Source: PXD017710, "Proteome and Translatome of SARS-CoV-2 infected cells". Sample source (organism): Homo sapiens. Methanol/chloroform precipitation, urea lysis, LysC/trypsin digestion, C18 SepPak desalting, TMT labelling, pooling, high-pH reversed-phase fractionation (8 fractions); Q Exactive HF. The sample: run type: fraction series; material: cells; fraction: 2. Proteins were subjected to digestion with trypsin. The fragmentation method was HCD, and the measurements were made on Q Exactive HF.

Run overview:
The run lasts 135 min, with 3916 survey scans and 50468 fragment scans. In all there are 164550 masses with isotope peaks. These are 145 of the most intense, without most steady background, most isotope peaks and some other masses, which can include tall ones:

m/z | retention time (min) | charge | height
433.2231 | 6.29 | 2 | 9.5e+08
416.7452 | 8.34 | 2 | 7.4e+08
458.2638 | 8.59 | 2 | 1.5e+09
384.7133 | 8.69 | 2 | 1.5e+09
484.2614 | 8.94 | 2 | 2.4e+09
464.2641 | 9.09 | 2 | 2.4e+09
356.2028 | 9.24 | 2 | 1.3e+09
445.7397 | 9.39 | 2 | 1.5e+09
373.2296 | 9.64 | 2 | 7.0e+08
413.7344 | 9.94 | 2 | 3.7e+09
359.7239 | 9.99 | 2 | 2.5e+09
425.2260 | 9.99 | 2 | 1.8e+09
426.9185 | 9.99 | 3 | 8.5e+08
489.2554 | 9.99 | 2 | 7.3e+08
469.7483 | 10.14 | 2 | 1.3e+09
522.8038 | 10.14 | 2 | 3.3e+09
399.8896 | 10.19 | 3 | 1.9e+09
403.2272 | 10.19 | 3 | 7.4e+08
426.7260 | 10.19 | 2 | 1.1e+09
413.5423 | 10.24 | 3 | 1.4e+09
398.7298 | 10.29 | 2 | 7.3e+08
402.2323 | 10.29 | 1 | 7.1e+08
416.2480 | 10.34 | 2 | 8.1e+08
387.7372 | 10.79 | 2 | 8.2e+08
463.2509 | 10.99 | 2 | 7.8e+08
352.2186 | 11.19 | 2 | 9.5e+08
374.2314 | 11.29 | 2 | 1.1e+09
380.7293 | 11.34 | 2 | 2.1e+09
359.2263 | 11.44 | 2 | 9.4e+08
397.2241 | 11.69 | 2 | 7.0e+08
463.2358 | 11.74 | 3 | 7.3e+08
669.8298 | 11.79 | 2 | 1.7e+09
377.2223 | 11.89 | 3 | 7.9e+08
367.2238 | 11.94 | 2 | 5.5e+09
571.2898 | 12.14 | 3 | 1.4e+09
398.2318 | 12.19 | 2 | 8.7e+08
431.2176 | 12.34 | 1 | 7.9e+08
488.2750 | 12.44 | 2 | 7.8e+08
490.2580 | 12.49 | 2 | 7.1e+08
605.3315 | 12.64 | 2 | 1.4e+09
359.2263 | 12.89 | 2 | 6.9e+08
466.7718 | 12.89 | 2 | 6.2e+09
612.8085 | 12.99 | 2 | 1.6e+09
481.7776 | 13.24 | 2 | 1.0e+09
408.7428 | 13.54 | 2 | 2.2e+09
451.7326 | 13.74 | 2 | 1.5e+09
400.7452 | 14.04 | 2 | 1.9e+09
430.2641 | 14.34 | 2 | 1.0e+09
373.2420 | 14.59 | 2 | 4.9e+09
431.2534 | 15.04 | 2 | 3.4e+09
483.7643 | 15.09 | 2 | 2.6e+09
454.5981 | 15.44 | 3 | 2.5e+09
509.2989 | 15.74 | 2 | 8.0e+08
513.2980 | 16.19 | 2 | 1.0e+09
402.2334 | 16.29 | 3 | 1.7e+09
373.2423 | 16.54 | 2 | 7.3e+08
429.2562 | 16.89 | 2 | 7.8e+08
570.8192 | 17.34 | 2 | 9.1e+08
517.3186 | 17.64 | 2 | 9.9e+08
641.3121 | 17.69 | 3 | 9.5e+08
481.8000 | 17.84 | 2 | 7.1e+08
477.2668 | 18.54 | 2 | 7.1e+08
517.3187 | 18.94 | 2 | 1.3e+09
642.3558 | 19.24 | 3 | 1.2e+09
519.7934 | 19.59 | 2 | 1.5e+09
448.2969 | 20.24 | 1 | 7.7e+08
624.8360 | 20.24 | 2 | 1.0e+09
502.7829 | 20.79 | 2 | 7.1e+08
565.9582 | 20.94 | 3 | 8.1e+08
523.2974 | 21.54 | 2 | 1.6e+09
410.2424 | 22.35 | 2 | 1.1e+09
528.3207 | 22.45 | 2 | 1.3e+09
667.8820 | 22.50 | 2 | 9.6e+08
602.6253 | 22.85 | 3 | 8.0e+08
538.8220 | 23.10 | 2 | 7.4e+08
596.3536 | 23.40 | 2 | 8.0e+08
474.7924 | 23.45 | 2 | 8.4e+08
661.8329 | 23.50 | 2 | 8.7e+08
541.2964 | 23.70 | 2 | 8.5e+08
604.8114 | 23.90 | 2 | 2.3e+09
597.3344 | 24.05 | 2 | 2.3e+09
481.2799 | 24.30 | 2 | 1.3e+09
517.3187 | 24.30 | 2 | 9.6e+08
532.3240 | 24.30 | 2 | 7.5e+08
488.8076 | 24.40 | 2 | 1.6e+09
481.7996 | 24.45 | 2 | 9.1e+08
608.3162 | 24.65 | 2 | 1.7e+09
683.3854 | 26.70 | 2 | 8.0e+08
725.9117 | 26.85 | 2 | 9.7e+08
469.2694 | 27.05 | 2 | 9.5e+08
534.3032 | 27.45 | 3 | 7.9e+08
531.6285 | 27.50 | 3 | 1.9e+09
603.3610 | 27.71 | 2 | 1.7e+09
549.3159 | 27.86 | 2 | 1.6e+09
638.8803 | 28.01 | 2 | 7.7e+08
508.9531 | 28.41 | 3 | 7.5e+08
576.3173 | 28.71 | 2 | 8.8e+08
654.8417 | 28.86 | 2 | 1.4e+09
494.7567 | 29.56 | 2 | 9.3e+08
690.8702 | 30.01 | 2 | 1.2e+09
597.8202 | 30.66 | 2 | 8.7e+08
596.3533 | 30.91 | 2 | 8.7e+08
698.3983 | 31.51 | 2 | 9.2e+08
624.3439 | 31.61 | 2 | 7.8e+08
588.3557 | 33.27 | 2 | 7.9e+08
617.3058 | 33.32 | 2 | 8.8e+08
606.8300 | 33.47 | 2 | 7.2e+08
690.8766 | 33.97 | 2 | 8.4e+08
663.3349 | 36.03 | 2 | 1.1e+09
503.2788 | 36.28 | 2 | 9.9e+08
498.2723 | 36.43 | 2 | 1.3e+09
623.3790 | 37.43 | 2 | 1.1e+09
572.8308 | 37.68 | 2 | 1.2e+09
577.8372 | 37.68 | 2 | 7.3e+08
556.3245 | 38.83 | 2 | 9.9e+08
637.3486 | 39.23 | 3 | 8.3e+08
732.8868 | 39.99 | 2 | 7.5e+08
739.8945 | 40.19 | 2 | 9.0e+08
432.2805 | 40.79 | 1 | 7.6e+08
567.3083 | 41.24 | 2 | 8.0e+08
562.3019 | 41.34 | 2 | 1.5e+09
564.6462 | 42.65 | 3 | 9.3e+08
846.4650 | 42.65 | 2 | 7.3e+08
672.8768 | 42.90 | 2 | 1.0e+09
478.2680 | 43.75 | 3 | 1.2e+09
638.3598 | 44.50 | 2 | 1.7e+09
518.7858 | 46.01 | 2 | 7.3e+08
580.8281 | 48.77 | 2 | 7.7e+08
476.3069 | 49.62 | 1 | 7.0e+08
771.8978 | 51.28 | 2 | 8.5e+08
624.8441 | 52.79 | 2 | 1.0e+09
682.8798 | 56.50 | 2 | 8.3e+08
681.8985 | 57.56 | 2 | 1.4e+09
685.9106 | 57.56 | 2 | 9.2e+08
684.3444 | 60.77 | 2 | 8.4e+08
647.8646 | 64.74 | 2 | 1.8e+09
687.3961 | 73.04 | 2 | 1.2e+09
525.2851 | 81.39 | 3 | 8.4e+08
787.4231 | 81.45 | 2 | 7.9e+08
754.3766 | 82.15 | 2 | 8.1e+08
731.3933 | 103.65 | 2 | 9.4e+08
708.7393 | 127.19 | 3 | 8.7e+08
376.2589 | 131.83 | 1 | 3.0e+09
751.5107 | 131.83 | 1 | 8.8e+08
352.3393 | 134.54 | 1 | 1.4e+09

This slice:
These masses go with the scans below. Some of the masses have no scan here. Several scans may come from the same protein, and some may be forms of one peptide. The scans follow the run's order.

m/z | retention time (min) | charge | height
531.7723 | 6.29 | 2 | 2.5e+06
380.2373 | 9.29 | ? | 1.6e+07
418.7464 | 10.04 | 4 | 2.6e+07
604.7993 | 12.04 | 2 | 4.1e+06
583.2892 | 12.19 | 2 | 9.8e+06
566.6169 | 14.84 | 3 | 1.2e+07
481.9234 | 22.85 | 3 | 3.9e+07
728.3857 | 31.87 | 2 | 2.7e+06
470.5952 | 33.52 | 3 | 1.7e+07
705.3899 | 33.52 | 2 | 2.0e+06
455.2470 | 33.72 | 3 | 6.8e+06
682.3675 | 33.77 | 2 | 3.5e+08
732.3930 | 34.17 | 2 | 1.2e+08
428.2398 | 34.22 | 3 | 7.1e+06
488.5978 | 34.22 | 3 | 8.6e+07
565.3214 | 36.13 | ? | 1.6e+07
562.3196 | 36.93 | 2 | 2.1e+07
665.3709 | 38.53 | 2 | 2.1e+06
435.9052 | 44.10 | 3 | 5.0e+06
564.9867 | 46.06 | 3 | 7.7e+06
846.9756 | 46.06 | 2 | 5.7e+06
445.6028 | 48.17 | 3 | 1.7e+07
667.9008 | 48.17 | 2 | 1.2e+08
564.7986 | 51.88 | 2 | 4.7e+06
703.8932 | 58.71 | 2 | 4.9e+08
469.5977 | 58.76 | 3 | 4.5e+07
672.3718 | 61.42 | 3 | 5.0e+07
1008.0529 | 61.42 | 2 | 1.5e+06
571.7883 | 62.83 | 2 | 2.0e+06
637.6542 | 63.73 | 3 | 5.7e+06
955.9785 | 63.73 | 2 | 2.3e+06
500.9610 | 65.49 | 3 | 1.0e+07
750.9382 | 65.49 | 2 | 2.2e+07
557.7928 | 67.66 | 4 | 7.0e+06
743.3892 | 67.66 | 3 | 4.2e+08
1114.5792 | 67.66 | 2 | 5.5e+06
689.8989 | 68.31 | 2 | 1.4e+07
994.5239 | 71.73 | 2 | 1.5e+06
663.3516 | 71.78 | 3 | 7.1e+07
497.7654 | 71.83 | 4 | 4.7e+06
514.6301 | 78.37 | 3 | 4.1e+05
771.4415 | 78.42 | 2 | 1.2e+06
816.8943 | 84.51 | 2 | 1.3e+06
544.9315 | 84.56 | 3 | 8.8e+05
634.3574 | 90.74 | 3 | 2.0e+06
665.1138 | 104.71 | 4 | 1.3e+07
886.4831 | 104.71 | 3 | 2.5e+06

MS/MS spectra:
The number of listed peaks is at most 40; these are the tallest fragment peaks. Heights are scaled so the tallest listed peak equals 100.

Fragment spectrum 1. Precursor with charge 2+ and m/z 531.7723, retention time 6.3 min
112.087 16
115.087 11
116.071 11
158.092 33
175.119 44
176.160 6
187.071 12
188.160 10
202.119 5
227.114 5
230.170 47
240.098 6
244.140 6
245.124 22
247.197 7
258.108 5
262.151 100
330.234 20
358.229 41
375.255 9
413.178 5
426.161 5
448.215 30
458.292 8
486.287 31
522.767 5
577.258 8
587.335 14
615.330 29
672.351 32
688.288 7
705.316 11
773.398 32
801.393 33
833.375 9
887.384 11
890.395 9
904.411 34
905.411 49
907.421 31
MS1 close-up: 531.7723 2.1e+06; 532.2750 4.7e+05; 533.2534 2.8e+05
Candidate sequences:
  (tmt)-QQEGESR, probability 99%
Ions assigned: 262.15 = y2, 230.17 = tag ion, 175.12 = y1, 358.23 = b1, 801.39 = b5, 158.09 = y1-NH3, 773.40 = a5, 672.35 = b4, 486.29 = b2, 448.22 = y4, 615.33 = b3, 245.12 = y2-NH3, 330.23 = a1, 112.09 = immonium R-NH3, 587.34 = a3, 187.07 = internal-EG, 705.32 = y6, 577.26 = y5, 458.29 = a2, 688.29 = y6-NH3, 244.14 = y2-H2O, 240.10 = internal-QE-H2O, 522.77 = precursor-H2O^2, 258.11 = internal-QE

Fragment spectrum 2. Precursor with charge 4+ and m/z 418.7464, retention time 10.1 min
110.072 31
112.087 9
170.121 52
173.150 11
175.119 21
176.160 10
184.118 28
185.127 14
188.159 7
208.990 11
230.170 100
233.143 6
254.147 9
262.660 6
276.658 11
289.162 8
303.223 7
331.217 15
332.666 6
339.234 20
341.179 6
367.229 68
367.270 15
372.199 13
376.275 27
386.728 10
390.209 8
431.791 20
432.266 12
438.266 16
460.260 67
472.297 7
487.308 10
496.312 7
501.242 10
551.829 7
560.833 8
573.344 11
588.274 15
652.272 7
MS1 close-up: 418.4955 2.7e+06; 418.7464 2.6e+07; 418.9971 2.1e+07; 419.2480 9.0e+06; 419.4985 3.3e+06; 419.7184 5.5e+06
Candidate sequences:
  (tmt)-HANEEEK(tmt)K(tmt), probability 99%
Ions assigned: 230.17 = tag ion, 367.23 = b1, 110.07 = immonium H, 184.12 = b1^2, 376.28 = y1, 431.79 = y3^2, 339.23 = a1, 438.27 = b2, 367.27 = y2^2, 276.66 = b3^2, 487.31 = y4-H2O^2, 560.83 = y5^2, 551.83 = y5-H2O^2, 496.31 = y4^2, 341.18 = b4^2, 332.67 = b4-NH3^2

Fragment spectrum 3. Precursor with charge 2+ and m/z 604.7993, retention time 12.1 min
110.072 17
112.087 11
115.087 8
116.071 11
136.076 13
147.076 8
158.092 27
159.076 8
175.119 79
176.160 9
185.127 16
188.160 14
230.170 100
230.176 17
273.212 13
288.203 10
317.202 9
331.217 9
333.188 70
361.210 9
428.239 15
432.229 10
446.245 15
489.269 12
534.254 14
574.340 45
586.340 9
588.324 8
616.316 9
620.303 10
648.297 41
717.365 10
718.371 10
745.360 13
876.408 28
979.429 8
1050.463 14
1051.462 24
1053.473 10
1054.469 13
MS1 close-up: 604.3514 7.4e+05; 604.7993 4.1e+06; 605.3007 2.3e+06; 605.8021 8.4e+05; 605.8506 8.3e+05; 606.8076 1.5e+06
Candidate sequences:
  (tmt)-SGC(cam)NLDSAR, probability 98%
Ions assigned: 230.17 = tag ion, 175.12 = y1, 333.19 = y3, 648.30 = b4, 876.41 = b6, 158.09 = y1-NH3, 534.25 = b3, 112.09 = immonium R-NH3, 620.30 = a4, 317.20 = b1

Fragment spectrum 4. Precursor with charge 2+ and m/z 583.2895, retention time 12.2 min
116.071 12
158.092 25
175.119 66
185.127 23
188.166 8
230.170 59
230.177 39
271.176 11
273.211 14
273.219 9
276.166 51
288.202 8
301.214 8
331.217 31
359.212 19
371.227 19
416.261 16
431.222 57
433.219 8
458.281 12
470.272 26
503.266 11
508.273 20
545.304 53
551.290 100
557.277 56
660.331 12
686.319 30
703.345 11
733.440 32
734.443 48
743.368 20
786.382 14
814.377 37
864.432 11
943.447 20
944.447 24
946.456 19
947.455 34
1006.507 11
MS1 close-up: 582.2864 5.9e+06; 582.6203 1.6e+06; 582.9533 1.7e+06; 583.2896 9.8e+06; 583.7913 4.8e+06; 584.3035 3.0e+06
Candidate sequences:
  (tmt)-EM(ox)DEQIR, probability 99%
Ions assigned: 551.29 = precursor-CH4SO^2, 175.12 = y1, 230.17 = tag ion, 557.28 = b3-CH4SO, 545.30 = y4, 814.38 = b5-CH4SO, 331.22 = a1, 686.32 = b4-CH4SO, 158.09 = y1-NH3, 743.37 = y6-CH4SO, 359.21 = b1, 416.26 = y3, 660.33 = y5, 271.18 = y2-NH3, 288.20 = y2

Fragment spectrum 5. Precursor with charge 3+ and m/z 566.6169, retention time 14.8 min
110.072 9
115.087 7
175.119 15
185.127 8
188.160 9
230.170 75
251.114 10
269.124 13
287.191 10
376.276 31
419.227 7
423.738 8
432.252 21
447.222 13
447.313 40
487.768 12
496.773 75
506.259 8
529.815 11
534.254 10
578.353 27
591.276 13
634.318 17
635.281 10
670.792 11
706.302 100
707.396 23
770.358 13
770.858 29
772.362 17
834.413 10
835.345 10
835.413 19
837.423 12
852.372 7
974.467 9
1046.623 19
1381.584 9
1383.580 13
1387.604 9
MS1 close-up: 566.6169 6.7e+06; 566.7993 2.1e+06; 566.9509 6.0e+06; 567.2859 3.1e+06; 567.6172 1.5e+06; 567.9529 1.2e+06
Candidate sequences:
  (tmt)-GC(cam)SGDEREMAK(tmt), probability 99%
Ions assigned: 706.30 = b5, 230.17 = tag ion, 496.77 = y6^2, 447.31 = y2, 376.28 = y1, 578.35 = y3, 707.40 = y4, 432.25 = y5^2, 447.22 = b2, 591.28 = b4, 487.77 = y6-H2O^2, 534.25 = b3, 835.35 = b6, 287.19 = b1, 423.74 = y5-NH3^2, 506.26 = a3, 419.23 = a2

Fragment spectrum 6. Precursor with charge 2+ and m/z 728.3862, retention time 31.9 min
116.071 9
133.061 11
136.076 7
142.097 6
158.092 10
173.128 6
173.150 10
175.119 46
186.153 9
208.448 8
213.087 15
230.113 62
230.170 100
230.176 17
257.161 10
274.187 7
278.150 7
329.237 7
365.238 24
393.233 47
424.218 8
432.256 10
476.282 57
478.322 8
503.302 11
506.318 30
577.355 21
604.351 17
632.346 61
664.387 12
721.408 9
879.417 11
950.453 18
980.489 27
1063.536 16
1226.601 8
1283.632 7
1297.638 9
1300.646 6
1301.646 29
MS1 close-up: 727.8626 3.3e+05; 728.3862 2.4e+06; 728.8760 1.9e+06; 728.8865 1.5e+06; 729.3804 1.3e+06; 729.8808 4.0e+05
Candidate sequences:
  (tmt)-YLASGSGDTTVR, probability 99%
Ions assigned: 230.17 = tag ion, 476.28 = y4, 393.23 = b1, 175.12 = y1, 506.32 = b2, 980.49 = b8, 365.24 = a1, 577.36 = b3, 950.45 = y10, 1063.54 = y11, 664.39 = b4, 879.42 = y9, 257.16 = y2-NH3, 158.09 = y1-NH3, 721.41 = b5, 478.32 = a2, 136.08 = immonium Y, 274.19 = y2

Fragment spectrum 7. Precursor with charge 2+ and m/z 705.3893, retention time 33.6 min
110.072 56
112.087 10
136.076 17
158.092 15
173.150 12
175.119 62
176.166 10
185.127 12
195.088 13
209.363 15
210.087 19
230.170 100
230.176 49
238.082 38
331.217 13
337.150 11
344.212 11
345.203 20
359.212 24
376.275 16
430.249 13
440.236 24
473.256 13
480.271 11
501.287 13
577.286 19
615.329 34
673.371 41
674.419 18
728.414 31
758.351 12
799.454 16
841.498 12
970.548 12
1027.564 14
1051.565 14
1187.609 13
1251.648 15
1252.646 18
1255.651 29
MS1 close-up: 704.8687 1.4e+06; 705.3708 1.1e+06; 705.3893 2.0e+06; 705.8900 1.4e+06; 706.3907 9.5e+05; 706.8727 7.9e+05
Candidate sequences:
  (tmt)-EAANLLEGHAR, probability 99%
Ions assigned: 230.17 = tag ion, 175.12 = y1, 110.07 = immonium H, 615.33 = b4, 728.41 = b5, 440.24 = y4, 359.21 = b1, 158.09 = y1-NH3, 1027.56 = b8, 1051.57 = y10, 501.29 = b3, 430.25 = b2, 331.22 = a1, 841.50 = b6, 970.55 = b7, 112.09 = immonium R-NH3

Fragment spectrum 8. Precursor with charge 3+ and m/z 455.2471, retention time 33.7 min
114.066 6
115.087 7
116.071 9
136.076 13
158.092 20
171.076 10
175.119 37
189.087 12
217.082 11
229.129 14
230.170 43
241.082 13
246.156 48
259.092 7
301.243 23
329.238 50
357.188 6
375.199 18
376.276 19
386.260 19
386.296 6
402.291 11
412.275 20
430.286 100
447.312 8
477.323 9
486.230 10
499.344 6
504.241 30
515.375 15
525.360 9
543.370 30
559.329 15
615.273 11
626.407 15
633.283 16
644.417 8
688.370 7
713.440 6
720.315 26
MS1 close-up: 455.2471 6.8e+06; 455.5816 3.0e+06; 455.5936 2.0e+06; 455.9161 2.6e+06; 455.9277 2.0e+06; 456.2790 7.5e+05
Candidate sequences:
  (tmt)-VTLTSEEEAR, probability 99%
Ions assigned: 430.29 = b2, 329.24 = b1, 246.16 = y2, 230.17 = tag ion, 175.12 = y1, 504.24 = y4, 543.37 = b3, 720.32 = y6, 301.24 = a1, 158.09 = y1-NH3, 412.28 = b2-H2O, 375.20 = y3, 633.28 = y5, 626.41 = b4-H2O, 515.38 = a3, 229.13 = y2-NH3, 241.08 = internal-EE-H2O, 189.09 = internal-TS, 217.08 = internal-SE, 615.27 = y5-H2O, 402.29 = a2, 171.08 = internal-TS-H2O, 486.23 = y4-H2O, 525.36 = b3-H2O, 644.42 = b4, 259.09 = internal-EE, 713.44 = b5-H2O, 357.19 = y3-H2O

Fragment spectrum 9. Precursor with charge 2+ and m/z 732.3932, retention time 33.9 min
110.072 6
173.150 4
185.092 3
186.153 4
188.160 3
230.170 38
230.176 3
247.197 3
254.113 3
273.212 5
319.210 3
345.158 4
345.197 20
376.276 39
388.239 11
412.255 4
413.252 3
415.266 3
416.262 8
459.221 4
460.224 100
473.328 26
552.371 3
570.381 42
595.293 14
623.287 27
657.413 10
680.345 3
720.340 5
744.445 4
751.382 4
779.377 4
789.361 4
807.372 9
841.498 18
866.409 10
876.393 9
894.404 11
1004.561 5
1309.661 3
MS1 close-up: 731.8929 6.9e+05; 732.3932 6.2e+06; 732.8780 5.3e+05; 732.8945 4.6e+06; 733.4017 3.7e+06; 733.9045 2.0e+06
Candidate sequences:
  (tmt)-DDYPSSPPK(tmt), probability 99%
Ions assigned: 460.22 = b2, 570.38 = y3, 376.28 = y1, 230.17 = tag ion, 623.29 = b3, 473.33 = y2, 345.20 = b1, 841.50 = y6, 595.29 = a3, 894.40 = b6, 866.41 = a6, 657.41 = y4, 876.39 = b6-H2O, 807.37 = b5, 720.34 = b4, 1004.56 = y7, 744.45 = y5, 779.38 = a5, 789.36 = b5-H2O, 185.09 = internal-PS, 552.37 = y3-H2O

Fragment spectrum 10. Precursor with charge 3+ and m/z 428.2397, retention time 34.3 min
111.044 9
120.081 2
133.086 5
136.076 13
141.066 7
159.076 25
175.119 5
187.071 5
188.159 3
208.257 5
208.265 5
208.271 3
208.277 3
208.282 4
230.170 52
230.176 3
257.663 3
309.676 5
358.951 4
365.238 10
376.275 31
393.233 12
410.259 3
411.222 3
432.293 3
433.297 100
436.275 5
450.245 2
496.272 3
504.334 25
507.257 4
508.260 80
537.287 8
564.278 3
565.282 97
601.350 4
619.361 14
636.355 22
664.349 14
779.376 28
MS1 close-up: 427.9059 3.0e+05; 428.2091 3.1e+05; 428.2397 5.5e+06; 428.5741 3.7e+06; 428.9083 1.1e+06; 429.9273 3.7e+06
Candidate sequences:
  (tmt)-YDGVDAGK(tmt), probability 99%
Ions assigned: 433.30 = y2, 565.28 = b3, 508.26 = b2, 230.17 = tag ion, 376.28 = y1, 779.38 = b5, 159.08 = internal-DA-CO, 504.33 = y3, 636.36 = a4, 619.36 = y4, 664.35 = b4, 136.08 = immonium Y, 393.23 = b1, 365.24 = a1, 537.29 = a3, 187.07 = internal-DA, 601.35 = y4-H2O

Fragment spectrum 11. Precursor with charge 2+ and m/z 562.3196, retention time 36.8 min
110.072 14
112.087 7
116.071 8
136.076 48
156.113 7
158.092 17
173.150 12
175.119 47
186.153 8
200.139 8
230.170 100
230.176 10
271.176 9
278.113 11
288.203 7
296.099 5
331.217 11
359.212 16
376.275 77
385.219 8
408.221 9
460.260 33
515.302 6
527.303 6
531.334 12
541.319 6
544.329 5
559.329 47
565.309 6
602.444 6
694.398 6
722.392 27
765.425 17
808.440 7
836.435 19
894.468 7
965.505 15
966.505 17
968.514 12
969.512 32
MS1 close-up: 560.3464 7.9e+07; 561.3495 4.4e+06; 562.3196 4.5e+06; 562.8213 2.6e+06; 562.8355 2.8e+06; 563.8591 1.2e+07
Candidate sequences:
  (tmt)-ETVYNLR, probability 99%
Ions assigned: 230.17 = tag ion, 136.08 = immonium Y, 175.12 = y1, 559.33 = b3, 460.26 = b2, 722.39 = b4, 836.44 = b5, 765.43 = y6, 158.09 = y1-NH3, 359.21 = b1, 531.33 = a3, 278.11 = internal-YN, 331.22 = a1, 271.18 = y2-NH3, 385.22 = y3-NH3, 112.09 = immonium R-NH3, 288.20 = y2, 808.44 = a5, 694.40 = a4, 541.32 = b3-H2O, 565.31 = y4

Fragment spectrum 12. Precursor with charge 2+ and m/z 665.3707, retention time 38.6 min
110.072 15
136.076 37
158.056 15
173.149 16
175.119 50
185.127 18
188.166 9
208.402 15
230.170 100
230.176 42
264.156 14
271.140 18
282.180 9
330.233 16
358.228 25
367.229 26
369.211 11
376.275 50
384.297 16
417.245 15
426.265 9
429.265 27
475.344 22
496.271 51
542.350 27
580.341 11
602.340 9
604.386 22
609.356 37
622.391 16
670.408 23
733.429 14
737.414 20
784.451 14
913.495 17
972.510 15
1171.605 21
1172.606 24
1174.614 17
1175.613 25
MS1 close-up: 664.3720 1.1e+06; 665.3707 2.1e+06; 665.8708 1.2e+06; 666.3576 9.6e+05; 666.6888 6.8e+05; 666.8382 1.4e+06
Candidate sequences:
  (tmt)-QALQNELER, probability 99%
Ions assigned: 230.17 = tag ion, 175.12 = y1, 542.35 = b3, 429.27 = b2, 358.23 = b1, 670.41 = b4, 913.50 = b6, 330.23 = a1, 417.25 = y3, 972.51 = y8, 784.45 = b5

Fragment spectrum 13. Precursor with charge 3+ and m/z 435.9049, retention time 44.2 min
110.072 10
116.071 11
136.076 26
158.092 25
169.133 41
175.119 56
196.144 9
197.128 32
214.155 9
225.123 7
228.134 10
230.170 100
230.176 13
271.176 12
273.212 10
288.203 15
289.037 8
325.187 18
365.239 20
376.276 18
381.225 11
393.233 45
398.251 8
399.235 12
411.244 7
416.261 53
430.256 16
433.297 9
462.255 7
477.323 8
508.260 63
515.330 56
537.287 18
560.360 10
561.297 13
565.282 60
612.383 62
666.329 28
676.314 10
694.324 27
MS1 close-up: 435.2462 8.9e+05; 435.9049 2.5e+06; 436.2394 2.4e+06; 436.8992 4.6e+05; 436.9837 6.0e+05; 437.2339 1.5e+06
Candidate sequences:
  (tmt)-YN(deam)GEPVQIR, probability 99%
Ions assigned: 230.17 = tag ion, 508.26 = b2, 612.38 = y5, 565.28 = b3, 515.33 = y4, 175.12 = y1, 416.26 = y3, 393.23 = b1, 169.13 = internal-PV-CO, 197.13 = internal-PV, 666.33 = a4, 694.32 = b4, 136.08 = immonium Y, 158.09 = y1-NH3, 365.24 = a1, 537.29 = a3, 325.19 = internal-PVQ, 288.20 = y2, 271.18 = y2-NH3, 399.24 = y3-NH3, 228.13 = internal-VQ, 676.31 = b4-H2O, 398.25 = y3-H2O

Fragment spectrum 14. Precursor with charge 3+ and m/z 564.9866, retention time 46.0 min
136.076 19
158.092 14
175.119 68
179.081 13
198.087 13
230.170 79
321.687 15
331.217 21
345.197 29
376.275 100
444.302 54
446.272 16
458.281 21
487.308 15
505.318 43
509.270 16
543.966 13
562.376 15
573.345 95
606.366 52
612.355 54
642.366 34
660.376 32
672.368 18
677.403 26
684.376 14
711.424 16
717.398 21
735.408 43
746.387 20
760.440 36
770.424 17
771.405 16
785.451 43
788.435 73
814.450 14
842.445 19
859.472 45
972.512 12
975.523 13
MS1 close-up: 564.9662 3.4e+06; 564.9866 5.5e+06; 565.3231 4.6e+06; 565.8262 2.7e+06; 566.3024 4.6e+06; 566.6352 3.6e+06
Candidate sequences:
  (tmt)-TLESQAVETEK(tmt), probability 99%
Ions assigned: 376.28 = y1, 573.35 = b3, 230.17 = tag ion, 788.44 = b5, 444.30 = b2, 606.37 = y3, 859.47 = b6, 505.32 = y2, 735.41 = y4, 760.44 = a5, 642.37 = b4-H2O, 660.38 = b4, 331.22 = b1, 717.40 = y4-H2O, 842.45 = b6-NH3, 770.42 = b5-H2O, 771.41 = b5-NH3, 487.31 = y2-H2O
Likely interfering peptide: (tmt)-DLPESALR (2+), giving 175.12 = y1, 446.27 = y4, 458.28 = b2, 672.37 = y6, 684.38 = b4, 785.45 = y7

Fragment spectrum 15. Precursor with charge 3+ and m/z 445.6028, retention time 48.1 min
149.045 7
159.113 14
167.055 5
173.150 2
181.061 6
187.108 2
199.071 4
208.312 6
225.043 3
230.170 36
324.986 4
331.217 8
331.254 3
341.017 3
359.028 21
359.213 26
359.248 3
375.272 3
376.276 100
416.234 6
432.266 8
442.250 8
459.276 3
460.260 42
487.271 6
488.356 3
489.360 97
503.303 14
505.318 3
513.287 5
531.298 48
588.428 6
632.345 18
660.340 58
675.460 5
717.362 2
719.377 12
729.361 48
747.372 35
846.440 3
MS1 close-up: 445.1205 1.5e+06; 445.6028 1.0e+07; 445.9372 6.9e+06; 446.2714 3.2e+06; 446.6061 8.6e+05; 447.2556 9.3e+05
Candidate sequences:
  (tmt)-ETAESVLK(tmt), probability 99%
Ions assigned: 376.28 = y1, 489.36 = y2, 660.34 = b4, 531.30 = b3, 729.36 = b5-H2O, 460.26 = b2, 230.17 = tag ion, 747.37 = b5, 359.21 = b1, 632.35 = a4, 159.11 = internal-SV-CO, 503.30 = a3, 719.38 = a5, 432.27 = a2, 331.22 = a1, 442.25 = b2-H2O, 588.43 = y3, 675.46 = y4, 513.29 = b3-H2O, 846.44 = b6, 359.25 = y1-NH3, 187.11 = internal-SV

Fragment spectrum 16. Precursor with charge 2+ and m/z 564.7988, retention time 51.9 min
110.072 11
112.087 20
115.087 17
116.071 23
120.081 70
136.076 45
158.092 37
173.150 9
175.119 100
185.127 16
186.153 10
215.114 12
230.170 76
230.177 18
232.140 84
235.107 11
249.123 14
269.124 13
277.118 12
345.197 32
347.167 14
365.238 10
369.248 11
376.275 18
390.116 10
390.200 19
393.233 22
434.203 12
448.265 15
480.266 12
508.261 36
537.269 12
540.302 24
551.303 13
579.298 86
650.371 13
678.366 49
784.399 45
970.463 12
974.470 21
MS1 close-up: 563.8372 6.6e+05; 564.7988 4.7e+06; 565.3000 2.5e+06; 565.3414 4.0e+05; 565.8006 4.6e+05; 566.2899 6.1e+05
Candidate sequences:
  (tmt)-DYAVFER, probability 95%
Ions assigned: 175.12 = y1, 579.30 = b3, 230.17 = tag ion, 120.08 = immonium F, 678.37 = b4, 136.08 = immonium Y, 784.40 = y6, 158.09 = y1-NH3, 508.26 = b2, 345.20 = b1, 112.09 = immonium R-NH3, 249.12 = internal-FE-CO, 650.37 = a4, 551.30 = a3, 434.20 = y3-NH3, 480.27 = a2, 277.12 = internal-FE, 235.11 = internal-YA

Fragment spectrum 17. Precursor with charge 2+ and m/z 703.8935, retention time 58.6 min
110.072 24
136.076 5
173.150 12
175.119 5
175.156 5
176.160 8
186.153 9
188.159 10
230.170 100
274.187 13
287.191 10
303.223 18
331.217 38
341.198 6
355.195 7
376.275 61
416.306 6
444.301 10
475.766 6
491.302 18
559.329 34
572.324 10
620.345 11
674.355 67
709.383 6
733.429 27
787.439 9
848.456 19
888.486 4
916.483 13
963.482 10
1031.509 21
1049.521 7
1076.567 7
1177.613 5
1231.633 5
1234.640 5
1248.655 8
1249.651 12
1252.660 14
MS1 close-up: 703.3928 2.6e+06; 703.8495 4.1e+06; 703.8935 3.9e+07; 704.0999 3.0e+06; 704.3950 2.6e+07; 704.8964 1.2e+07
Candidate sequences:
  (tmt)-TIDDLEDK(tmt), probability 99%
Ions assigned: 230.17 = tag ion, 674.36 = b4, 376.28 = y1, 331.22 = b1, 559.33 = b3, 733.43 = y4, 1031.51 = b7, 848.46 = y5, 491.30 = y2, 303.22 = a1, 916.48 = b6, 620.35 = y3, 963.48 = y6, 444.30 = b2, 787.44 = b5, 1076.57 = y7, 416.31 = a2, 888.49 = a6

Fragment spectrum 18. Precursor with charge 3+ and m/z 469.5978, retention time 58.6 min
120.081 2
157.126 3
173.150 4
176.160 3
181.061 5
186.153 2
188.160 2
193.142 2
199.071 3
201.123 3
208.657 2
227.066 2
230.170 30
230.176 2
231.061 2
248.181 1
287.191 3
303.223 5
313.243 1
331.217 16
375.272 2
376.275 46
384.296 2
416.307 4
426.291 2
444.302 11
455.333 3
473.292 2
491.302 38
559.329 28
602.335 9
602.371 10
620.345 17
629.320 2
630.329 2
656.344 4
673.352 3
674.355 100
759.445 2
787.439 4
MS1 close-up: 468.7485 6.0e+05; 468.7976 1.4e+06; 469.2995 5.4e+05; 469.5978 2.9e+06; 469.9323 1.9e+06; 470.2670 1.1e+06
Same neutral mass as scan 17, at another charge and at about the same time. Recurring here: that scan's b1, b2, b3, b4, b5, y1, y2 and y3.
Candidate sequences:
  (tmt)-TIDDLEDK(tmt), probability 99%
Ions assigned: 674.36 = b4, 376.28 = y1, 491.30 = y2, 230.17 = tag ion, 559.33 = b3, 620.35 = y3, 331.22 = b1, 444.30 = b2, 602.34 = y3-H2O, 303.22 = a1, 787.44 = b5, 656.34 = b4-H2O, 416.31 = a2, 759.45 = a5, 231.06 = internal-DD, 473.29 = y2-H2O, 426.29 = b2-H2O

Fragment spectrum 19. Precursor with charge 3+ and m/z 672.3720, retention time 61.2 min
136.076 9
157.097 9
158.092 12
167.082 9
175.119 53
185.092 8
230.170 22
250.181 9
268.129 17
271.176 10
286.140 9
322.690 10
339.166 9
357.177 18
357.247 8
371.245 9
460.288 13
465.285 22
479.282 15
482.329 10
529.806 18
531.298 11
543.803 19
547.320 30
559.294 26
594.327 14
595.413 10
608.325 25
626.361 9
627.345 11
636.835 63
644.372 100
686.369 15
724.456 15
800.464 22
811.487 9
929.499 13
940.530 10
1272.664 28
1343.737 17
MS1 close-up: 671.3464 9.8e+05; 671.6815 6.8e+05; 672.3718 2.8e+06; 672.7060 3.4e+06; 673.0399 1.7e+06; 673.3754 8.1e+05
Candidate sequences:
  (tmt)-IRLESEEEGVPSTAIR, probability 99%
Ions assigned: 644.37 = y6, 636.84 = b9^2, 175.12 = y1, 547.32 = y5, 1272.66 = b9, 608.33 = b8^2, 230.17 = tag ion, 800.46 = y8, 543.80 = b7^2, 357.18 = internal-PSTA, 268.13 = internal-EGV-H2O, 686.37 = b10^2, 724.46 = b4-NH3, 479.28 = b6^2, 460.29 = y4, 929.50 = y9, 158.09 = y1-NH3, 627.35 = y6-NH3, 940.53 = b6-NH3, 271.18 = y2-NH3, 322.69 = y6^2, 482.33 = b2-NH3, 595.41 = b3-NH3, 250.18 = b2^2, 371.25 = b4^2, 811.49 = b5-NH3, 626.36 = y6-H2O, 157.10 = internal-GV, 167.08 = internal-PS-H2O, 286.14 = internal-EGV, 185.09 = internal-PS

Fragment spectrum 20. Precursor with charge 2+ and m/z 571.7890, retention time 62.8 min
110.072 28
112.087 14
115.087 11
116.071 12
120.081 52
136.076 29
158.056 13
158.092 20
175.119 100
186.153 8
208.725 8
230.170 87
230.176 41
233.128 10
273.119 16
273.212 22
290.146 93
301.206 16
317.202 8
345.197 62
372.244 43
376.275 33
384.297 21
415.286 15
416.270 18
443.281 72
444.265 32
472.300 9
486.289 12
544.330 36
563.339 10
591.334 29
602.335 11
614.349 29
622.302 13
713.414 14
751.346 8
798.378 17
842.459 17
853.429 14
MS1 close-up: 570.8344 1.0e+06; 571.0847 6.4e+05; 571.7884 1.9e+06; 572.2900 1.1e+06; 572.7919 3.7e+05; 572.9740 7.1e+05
Candidate sequences:
  (tmt)-DVFFDDR, probability 98%
Ions assigned: 175.12 = y1, 290.15 = y2, 230.17 = tag ion, 345.20 = b1, 120.08 = immonium F, 444.27 = b2, 591.33 = b3, 158.09 = y1-NH3, 416.27 = a2, 798.38 = y6, 273.12 = y2-NH3, 853.43 = b5, 112.09 = immonium R-NH3, 563.34 = a3, 317.20 = a1

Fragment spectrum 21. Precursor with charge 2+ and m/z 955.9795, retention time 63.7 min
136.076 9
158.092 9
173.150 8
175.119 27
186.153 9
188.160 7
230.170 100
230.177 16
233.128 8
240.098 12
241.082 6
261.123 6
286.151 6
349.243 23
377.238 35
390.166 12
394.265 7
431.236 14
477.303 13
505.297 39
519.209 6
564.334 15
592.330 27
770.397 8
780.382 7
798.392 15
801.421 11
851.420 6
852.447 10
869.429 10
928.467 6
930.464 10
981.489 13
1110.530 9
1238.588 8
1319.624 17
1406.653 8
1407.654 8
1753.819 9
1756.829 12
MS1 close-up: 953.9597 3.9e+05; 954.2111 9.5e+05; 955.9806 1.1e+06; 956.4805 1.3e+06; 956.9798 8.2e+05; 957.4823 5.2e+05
Candidate sequences:
  (tmt)-FQSPYEEQLEQQR, probability 99%
Ions assigned: 230.17 = tag ion, 505.30 = b2, 377.24 = b1, 592.33 = b3, 175.12 = y1, 349.24 = a1, 1319.62 = y10, 564.33 = a3, 431.24 = y3, 981.49 = b6, 477.30 = a2, 390.17 = internal-PYE, 801.42 = y6, 930.46 = y7, 852.45 = b5, 158.09 = y1-NH3, 136.08 = immonium Y, 1110.53 = b7, 233.13 = internal-PY-CO, 1407.65 = y11 M+1, 1238.59 = b8, 1406.65 = y11, 261.12 = internal-PY, 519.21 = internal-PYEE, 286.15 = y2-NH3

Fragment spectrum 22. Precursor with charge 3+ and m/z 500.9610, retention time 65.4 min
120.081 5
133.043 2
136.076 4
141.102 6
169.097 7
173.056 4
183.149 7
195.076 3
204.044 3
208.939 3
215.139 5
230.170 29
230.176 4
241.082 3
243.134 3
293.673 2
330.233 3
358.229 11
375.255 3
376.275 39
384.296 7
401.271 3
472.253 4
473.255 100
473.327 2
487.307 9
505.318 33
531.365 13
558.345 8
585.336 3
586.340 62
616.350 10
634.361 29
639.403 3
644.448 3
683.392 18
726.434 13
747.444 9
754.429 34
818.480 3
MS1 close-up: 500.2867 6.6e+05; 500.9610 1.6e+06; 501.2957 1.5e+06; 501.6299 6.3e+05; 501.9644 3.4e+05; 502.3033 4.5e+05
Candidate sequences:
  (tmt)-QDLPALEEK(tmt), probability 99%
Ions assigned: 473.26 = b2, 586.34 = b3, 376.28 = y1, 754.43 = b5, 505.32 = y2, 230.17 = tag ion, 634.36 = y3, 683.39 = b4, 726.43 = a5, 358.23 = b1, 616.35 = y3-H2O, 487.31 = y2-H2O, 747.44 = y4, 558.35 = a3, 169.10 = internal-PA, 141.10 = internal-PA-CO, 215.14 = internal-LE-CO, 330.23 = a1, 818.48 = y5, 243.13 = internal-LE

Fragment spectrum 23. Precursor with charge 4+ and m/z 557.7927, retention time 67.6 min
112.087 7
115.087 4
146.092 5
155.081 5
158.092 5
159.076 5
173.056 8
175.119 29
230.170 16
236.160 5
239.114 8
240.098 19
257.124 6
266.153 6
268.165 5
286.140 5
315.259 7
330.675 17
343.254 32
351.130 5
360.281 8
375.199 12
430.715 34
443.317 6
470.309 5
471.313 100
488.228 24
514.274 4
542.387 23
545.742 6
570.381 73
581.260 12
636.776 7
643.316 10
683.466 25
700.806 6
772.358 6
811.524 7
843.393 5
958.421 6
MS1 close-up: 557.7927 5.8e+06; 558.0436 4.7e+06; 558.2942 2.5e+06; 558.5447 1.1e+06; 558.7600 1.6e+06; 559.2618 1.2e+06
Candidate sequences:
  (tmt)-IQVLQQQADDAEERAER, probability 99%
Ions assigned: 471.31 = b2, 570.38 = b3, 430.72 = y7^2, 343.25 = b1, 175.12 = y1, 683.47 = b4, 488.23 = y8^2, 542.39 = a3, 330.68 = y5^2, 230.17 = tag ion, 581.26 = y10^2, 375.20 = y3, 643.32 = y5-NH3, 811.52 = b5, 112.09 = immonium R-NH3, 636.78 = y11-NH3^2, 315.26 = a1, 772.36 = y6-NH3, 700.81 = y12-NH3^2, 443.32 = a2, 545.74 = y9^2, 266.15 = y4^2, 958.42 = y8-NH3, 257.12 = internal-QQ, 158.09 = y1-NH3, 843.39 = y7-NH3, 514.27 = y4-NH3

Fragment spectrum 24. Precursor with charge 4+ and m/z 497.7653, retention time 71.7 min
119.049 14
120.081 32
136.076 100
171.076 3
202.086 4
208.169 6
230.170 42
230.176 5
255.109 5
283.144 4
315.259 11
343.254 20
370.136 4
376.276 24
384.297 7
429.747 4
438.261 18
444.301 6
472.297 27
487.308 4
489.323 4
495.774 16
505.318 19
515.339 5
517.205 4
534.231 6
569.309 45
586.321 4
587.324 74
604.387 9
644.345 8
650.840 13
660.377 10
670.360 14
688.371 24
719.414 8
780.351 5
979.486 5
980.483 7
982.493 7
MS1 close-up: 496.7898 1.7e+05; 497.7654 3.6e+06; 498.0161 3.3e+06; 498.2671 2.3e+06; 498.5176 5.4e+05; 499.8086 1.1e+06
Candidate sequences:
  (tmt)-LEDTYFDRDVEK(tmt), probability 99%
Ions assigned: 136.08 = immonium Y, 587.32 = b3, 569.31 = y7^2, 230.17 = tag ion, 120.08 = immonium F, 472.30 = b2, 688.37 = b4, 376.28 = y1, 343.25 = b1, 505.32 = y2, 438.26 = y5^2, 495.77 = y6^2, 670.36 = b4-H2O, 650.84 = y8^2, 315.26 = a1, 660.38 = a4, 604.39 = y3, 719.41 = y4, 980.48 = b6-H2O, 534.23 = internal-FDRD, 444.30 = a2, 487.31 = y2-H2O, 429.75 = y5-NH3^2

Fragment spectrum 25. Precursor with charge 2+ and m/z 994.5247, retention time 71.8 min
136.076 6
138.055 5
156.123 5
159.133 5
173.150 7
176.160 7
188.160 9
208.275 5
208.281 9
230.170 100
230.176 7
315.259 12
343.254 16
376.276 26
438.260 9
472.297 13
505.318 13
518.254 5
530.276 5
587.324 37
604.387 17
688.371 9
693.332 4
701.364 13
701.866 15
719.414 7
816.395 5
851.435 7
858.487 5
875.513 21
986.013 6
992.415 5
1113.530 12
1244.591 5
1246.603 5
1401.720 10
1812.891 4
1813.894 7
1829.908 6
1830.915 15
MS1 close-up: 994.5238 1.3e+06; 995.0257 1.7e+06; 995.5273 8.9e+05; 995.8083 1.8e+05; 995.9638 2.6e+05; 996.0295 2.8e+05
Same neutral mass as scan 24, at another charge and at about the same time. The peaks in common include scan 24's b1, b2, b3, b4, y1, y2, y3 and y4.
Candidate sequences:
  (tmt)-LEDTYFDRDVEK(tmt), probability 99%
Ions assigned: 230.17 = tag ion, 587.32 = b3, 376.28 = y1, 875.51 = y5, 604.39 = y3, 343.25 = b1, 701.87 = y9^2 M+1, 472.30 = b2, 505.32 = y2, 701.36 = y9^2, 315.26 = a1, 1113.53 = b7, 1401.72 = y9, 688.37 = b4, 851.44 = b5, 719.41 = y4, 986.01 = precursor-NH3^2, 136.08 = immonium Y, 858.49 = y5-NH3

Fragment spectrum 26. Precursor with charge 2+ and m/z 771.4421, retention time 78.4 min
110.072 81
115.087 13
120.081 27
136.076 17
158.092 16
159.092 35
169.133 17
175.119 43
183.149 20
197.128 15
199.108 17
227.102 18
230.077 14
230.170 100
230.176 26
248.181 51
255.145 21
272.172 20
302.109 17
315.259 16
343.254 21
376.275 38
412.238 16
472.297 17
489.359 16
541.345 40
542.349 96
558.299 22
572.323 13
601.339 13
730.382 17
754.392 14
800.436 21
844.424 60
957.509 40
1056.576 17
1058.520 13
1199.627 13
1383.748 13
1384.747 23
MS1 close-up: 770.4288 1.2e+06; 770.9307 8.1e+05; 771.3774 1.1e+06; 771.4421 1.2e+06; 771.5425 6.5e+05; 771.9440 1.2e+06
Candidate sequences:
  (tmt)-LQ(deam)EENLVITPR, probability 99%
Ions assigned: 230.17 = tag ion, 844.42 = b5, 175.12 = y1, 957.51 = b6, 255.15 = y2-NH3, 343.25 = b1, 272.17 = y2, 472.30 = b2, 730.38 = b4, 1056.58 = b7, 315.26 = a1, 158.09 = y1-NH3, 601.34 = b3, 1199.63 = y10

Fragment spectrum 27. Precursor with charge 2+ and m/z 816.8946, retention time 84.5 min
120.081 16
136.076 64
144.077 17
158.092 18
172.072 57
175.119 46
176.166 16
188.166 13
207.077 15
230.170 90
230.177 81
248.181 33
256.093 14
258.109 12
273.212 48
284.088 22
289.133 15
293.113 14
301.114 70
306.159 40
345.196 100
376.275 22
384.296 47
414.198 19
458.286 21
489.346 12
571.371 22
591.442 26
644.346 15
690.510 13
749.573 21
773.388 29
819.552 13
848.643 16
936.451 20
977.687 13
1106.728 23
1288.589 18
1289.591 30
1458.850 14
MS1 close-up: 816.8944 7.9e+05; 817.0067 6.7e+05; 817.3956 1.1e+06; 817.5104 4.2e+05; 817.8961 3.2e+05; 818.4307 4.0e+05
Candidate sequences:
  (tmt)-N(deam)AVEEYVYEMR, probability 99%
Ions assigned: 345.20 = b1, 230.17 = tag ion, 136.08 = immonium Y, 175.12 = y1, 306.16 = y2, 773.39 = b5, 936.45 = b6, 158.09 = y1-NH3, 1288.59 = y10, 289.13 = y2-NH3, 644.35 = b4

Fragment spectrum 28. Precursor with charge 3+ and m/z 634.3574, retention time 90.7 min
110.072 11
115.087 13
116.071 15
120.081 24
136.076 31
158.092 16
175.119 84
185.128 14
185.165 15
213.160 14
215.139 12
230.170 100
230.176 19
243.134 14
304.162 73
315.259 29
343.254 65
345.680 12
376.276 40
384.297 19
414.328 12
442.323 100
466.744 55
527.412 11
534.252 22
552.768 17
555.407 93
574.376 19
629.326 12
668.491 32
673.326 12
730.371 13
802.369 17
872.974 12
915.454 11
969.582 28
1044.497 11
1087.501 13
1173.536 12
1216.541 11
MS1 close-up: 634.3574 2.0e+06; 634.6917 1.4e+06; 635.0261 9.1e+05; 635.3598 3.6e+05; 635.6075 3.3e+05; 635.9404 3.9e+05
Candidate sequences:
  (tmt)-LVIIEGDLERTEER, probability 99%
Ions assigned: 230.17 = tag ion, 442.32 = b2, 555.41 = b3, 175.12 = y1, 304.16 = y2, 343.25 = b1, 466.74 = y7^2, 668.49 = b4, 315.26 = a1, 969.58 = b7, 534.25 = y4, 552.77 = y9^2, 802.37 = y6-NH3, 158.09 = y1-NH3, 185.17 = internal-VI-CO, 243.13 = internal-IE, 213.16 = internal-VI, 730.37 = y12^2, 1087.50 = y9-NH3, 673.33 = y5-NH3, 215.14 = internal-IE-CO, 345.68 = y5^2, 414.33 = a2, 915.45 = y7-NH3, 527.41 = a3, 1216.54 = y10-NH3

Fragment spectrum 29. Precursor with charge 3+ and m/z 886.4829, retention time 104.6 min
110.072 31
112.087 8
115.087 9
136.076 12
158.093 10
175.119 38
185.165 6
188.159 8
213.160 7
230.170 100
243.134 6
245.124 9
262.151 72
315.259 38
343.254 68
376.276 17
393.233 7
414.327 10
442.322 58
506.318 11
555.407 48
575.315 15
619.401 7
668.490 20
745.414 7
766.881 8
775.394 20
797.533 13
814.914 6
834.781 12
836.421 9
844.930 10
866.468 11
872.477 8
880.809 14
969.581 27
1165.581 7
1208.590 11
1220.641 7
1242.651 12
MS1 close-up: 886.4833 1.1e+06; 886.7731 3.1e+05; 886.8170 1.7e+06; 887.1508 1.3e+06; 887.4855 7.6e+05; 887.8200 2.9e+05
Compared with scan 28, this peptide measures about 756.38 Da heavier. The peaks in common include scan 28's b1, b2, b3, b4, b7 and y1. Moved by the same mass, divided by the ion's charge: scan 28's y7^2 to 844.93 (y14^2 here).
Candidate sequences:
  (tmt)-LVIIEGDLERTEERAELAESR, probability 99%
Ions assigned: 230.17 = tag ion, 262.15 = y2, 343.25 = b1, 442.32 = b2, 555.41 = b3, 315.26 = a1, 175.12 = y1, 969.58 = b7, 775.39 = y7, 668.49 = b4, 575.32 = y5, 880.81 = precursor-NH3^3, 797.53 = b5, 414.33 = a2, 844.93 = y14^2, 158.09 = y1-NH3, 836.42 = y14-NH3^2, 245.12 = y2-NH3, 112.09 = immonium R-NH3, 213.16 = internal-VI, 185.17 = internal-VI-CO, 243.13 = internal-IE

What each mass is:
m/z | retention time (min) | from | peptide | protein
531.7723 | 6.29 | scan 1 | (tmt)-QQEGESR | LDHA (or a close relative)
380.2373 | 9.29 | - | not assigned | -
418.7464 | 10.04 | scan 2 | (tmt)-HANEEEK(tmt)K(tmt) | VIL1
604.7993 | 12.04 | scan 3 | (tmt)-SGC(cam)NLDSAR | LDHA (or a close relative)
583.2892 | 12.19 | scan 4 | (tmt)-EM(ox)DEQIR | TPM3 (or a close relative)
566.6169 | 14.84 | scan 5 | (tmt)-GC(cam)SGDEREMAK(tmt) | VIL1
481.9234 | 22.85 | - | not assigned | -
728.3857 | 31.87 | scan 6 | (tmt)-YLASGSGDTTVR | NLE1
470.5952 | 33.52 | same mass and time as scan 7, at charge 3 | (tmt)-EAANLLEGHAR | GOLIM4
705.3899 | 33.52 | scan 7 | (tmt)-EAANLLEGHAR | GOLIM4
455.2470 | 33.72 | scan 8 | (tmt)-VTLTSEEEAR | LDHA
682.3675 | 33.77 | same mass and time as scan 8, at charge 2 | (tmt)-VTLTSEEEAR | LDHA
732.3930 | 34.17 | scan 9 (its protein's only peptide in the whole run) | (tmt)-DDYPSSPPK(tmt) | UBE2I (rests on one peptide)
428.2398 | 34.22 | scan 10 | (tmt)-YDGVDAGK(tmt) | HMGCS1
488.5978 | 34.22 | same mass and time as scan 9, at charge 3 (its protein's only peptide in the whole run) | (tmt)-DDYPSSPPK(tmt) | UBE2I (rests on one peptide)
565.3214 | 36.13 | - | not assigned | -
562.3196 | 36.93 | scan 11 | (tmt)-ETVYNLR | GOLIM4
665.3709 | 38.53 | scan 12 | (tmt)-QALQNELER | MTCL1
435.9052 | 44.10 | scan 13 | (tmt)-YN(deam)GEPVQIR | VIL1
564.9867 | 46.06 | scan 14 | (tmt)-TLESQAVETEK(tmt) | NLE1
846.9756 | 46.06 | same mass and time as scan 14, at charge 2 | (tmt)-TLESQAVETEK(tmt) | NLE1
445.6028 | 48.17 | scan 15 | (tmt)-ETAESVLK(tmt) | HSPA4
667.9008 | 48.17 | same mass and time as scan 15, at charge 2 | (tmt)-ETAESVLK(tmt) | HSPA4
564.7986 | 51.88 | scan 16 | (tmt)-DYAVFER | FOXRED2
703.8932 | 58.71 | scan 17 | (tmt)-TIDDLEDK(tmt) | TPM3
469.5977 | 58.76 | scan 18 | (tmt)-TIDDLEDK(tmt) | TPM3
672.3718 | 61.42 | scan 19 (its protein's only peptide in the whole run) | (tmt)-IRLESEEEGVPSTAIR | CDK1 (rests on one peptide)
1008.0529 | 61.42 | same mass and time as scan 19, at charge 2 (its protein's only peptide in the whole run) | (tmt)-IRLESEEEGVPSTAIR | CDK1 (rests on one peptide)
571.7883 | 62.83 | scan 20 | (tmt)-DVFFDDR | FOXRED2
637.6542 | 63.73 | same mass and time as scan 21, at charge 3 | (tmt)-FQSPYEEQLEQQR | GOLIM4
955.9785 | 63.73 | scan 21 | (tmt)-FQSPYEEQLEQQR | GOLIM4
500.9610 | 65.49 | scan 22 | (tmt)-QDLPALEEK(tmt) | HSPA4
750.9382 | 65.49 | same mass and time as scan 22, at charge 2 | (tmt)-QDLPALEEK(tmt) | HSPA4
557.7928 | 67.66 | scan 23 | (tmt)-IQVLQQQADDAEERAER | TPM3 (or a close relative)
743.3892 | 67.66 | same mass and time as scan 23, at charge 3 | (tmt)-IQVLQQQADDAEERAER | TPM3 (or a close relative)
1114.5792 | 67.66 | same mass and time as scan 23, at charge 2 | (tmt)-IQVLQQQADDAEERAER | TPM3 (or a close relative)
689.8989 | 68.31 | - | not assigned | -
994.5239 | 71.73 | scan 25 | (tmt)-LEDTYFDRDVEK(tmt) | HMGCS1
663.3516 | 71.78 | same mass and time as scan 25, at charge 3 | (tmt)-LEDTYFDRDVEK(tmt) | HMGCS1
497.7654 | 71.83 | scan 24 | (tmt)-LEDTYFDRDVEK(tmt) | HMGCS1
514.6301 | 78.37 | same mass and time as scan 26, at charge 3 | (tmt)-LQ(deam)EENLVITPR | VIL1
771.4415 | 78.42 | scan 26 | (tmt)-LQ(deam)EENLVITPR | VIL1
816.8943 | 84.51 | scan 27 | (tmt)-N(deam)AVEEYVYEMR | HSPA4
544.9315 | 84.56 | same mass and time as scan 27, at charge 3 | (tmt)-N(deam)AVEEYVYEMR | HSPA4
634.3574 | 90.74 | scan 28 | (tmt)-LVIIEGDLERTEER | TPM3 (or a close relative)
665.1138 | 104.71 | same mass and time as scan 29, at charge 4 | (tmt)-LVIIEGDLERTEERAELAESR | TPM3 (or a close relative)
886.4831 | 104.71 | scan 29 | (tmt)-LVIIEGDLERTEERAELAESR | TPM3 (or a close relative)

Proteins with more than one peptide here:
- Scans 1, 3 and 8: 3 peptides of L-lactate dehydrogenase A chain (LDHA, P00338). These scans cover residues 100-106, 161-169 and 306-315 of its 332 residues. 2 of the peptides could also come from a close relative.
- Scans 2, 5, 13 and 26: 4 peptides of Villin-1 (VIL1, P09327). These scans cover residues 470-478, 561-571, 610-620 and 665-672 of its 827 residues.
- Scans 4, 17, 18, 23, 28 and 29: 5 peptides of Isoform 2 of Tropomyosin alpha-3 chain (TPM3, P06753-2). These scans cover residues 14-30, 133-153, 156-162 and 216-223 of its 248 residues. 4 of the peptides could also come from a close relative.
- Scans 6 and 14: 2 peptides of Notchless protein homolog 1 (NLE1, Q9NVX2). These scans cover residues 76-86 and 128-139 of its 485 residues.
- Scans 7, 11 and 21: 3 peptides of Golgi integral membrane protein 4 (GOLIM4, O00461). These scans cover residues 173-179, 380-390 and 403-415 of its 696 residues.
- Scans 10, 24 and 25: 2 peptides of Hydroxymethylglutaryl-CoA synthase, cytoplasmic (HMGCS1, Q01581). These scans cover residues 39-46 and 306-317 of its 520 residues.
- Scans 15, 22 and 27: 3 peptides of Heat shock 70 kDa protein 4 (HSPA4, P34932). These scans cover residues 127-134, 186-194 and 619-629 of its 840 residues.
- Scans 16 and 20: 2 peptides of FAD-dependent oxidoreductase domain-containing protein 2 (FOXRED2, Q8IWF2). These scans cover residues 55-61 and 509-515 of its 684 residues.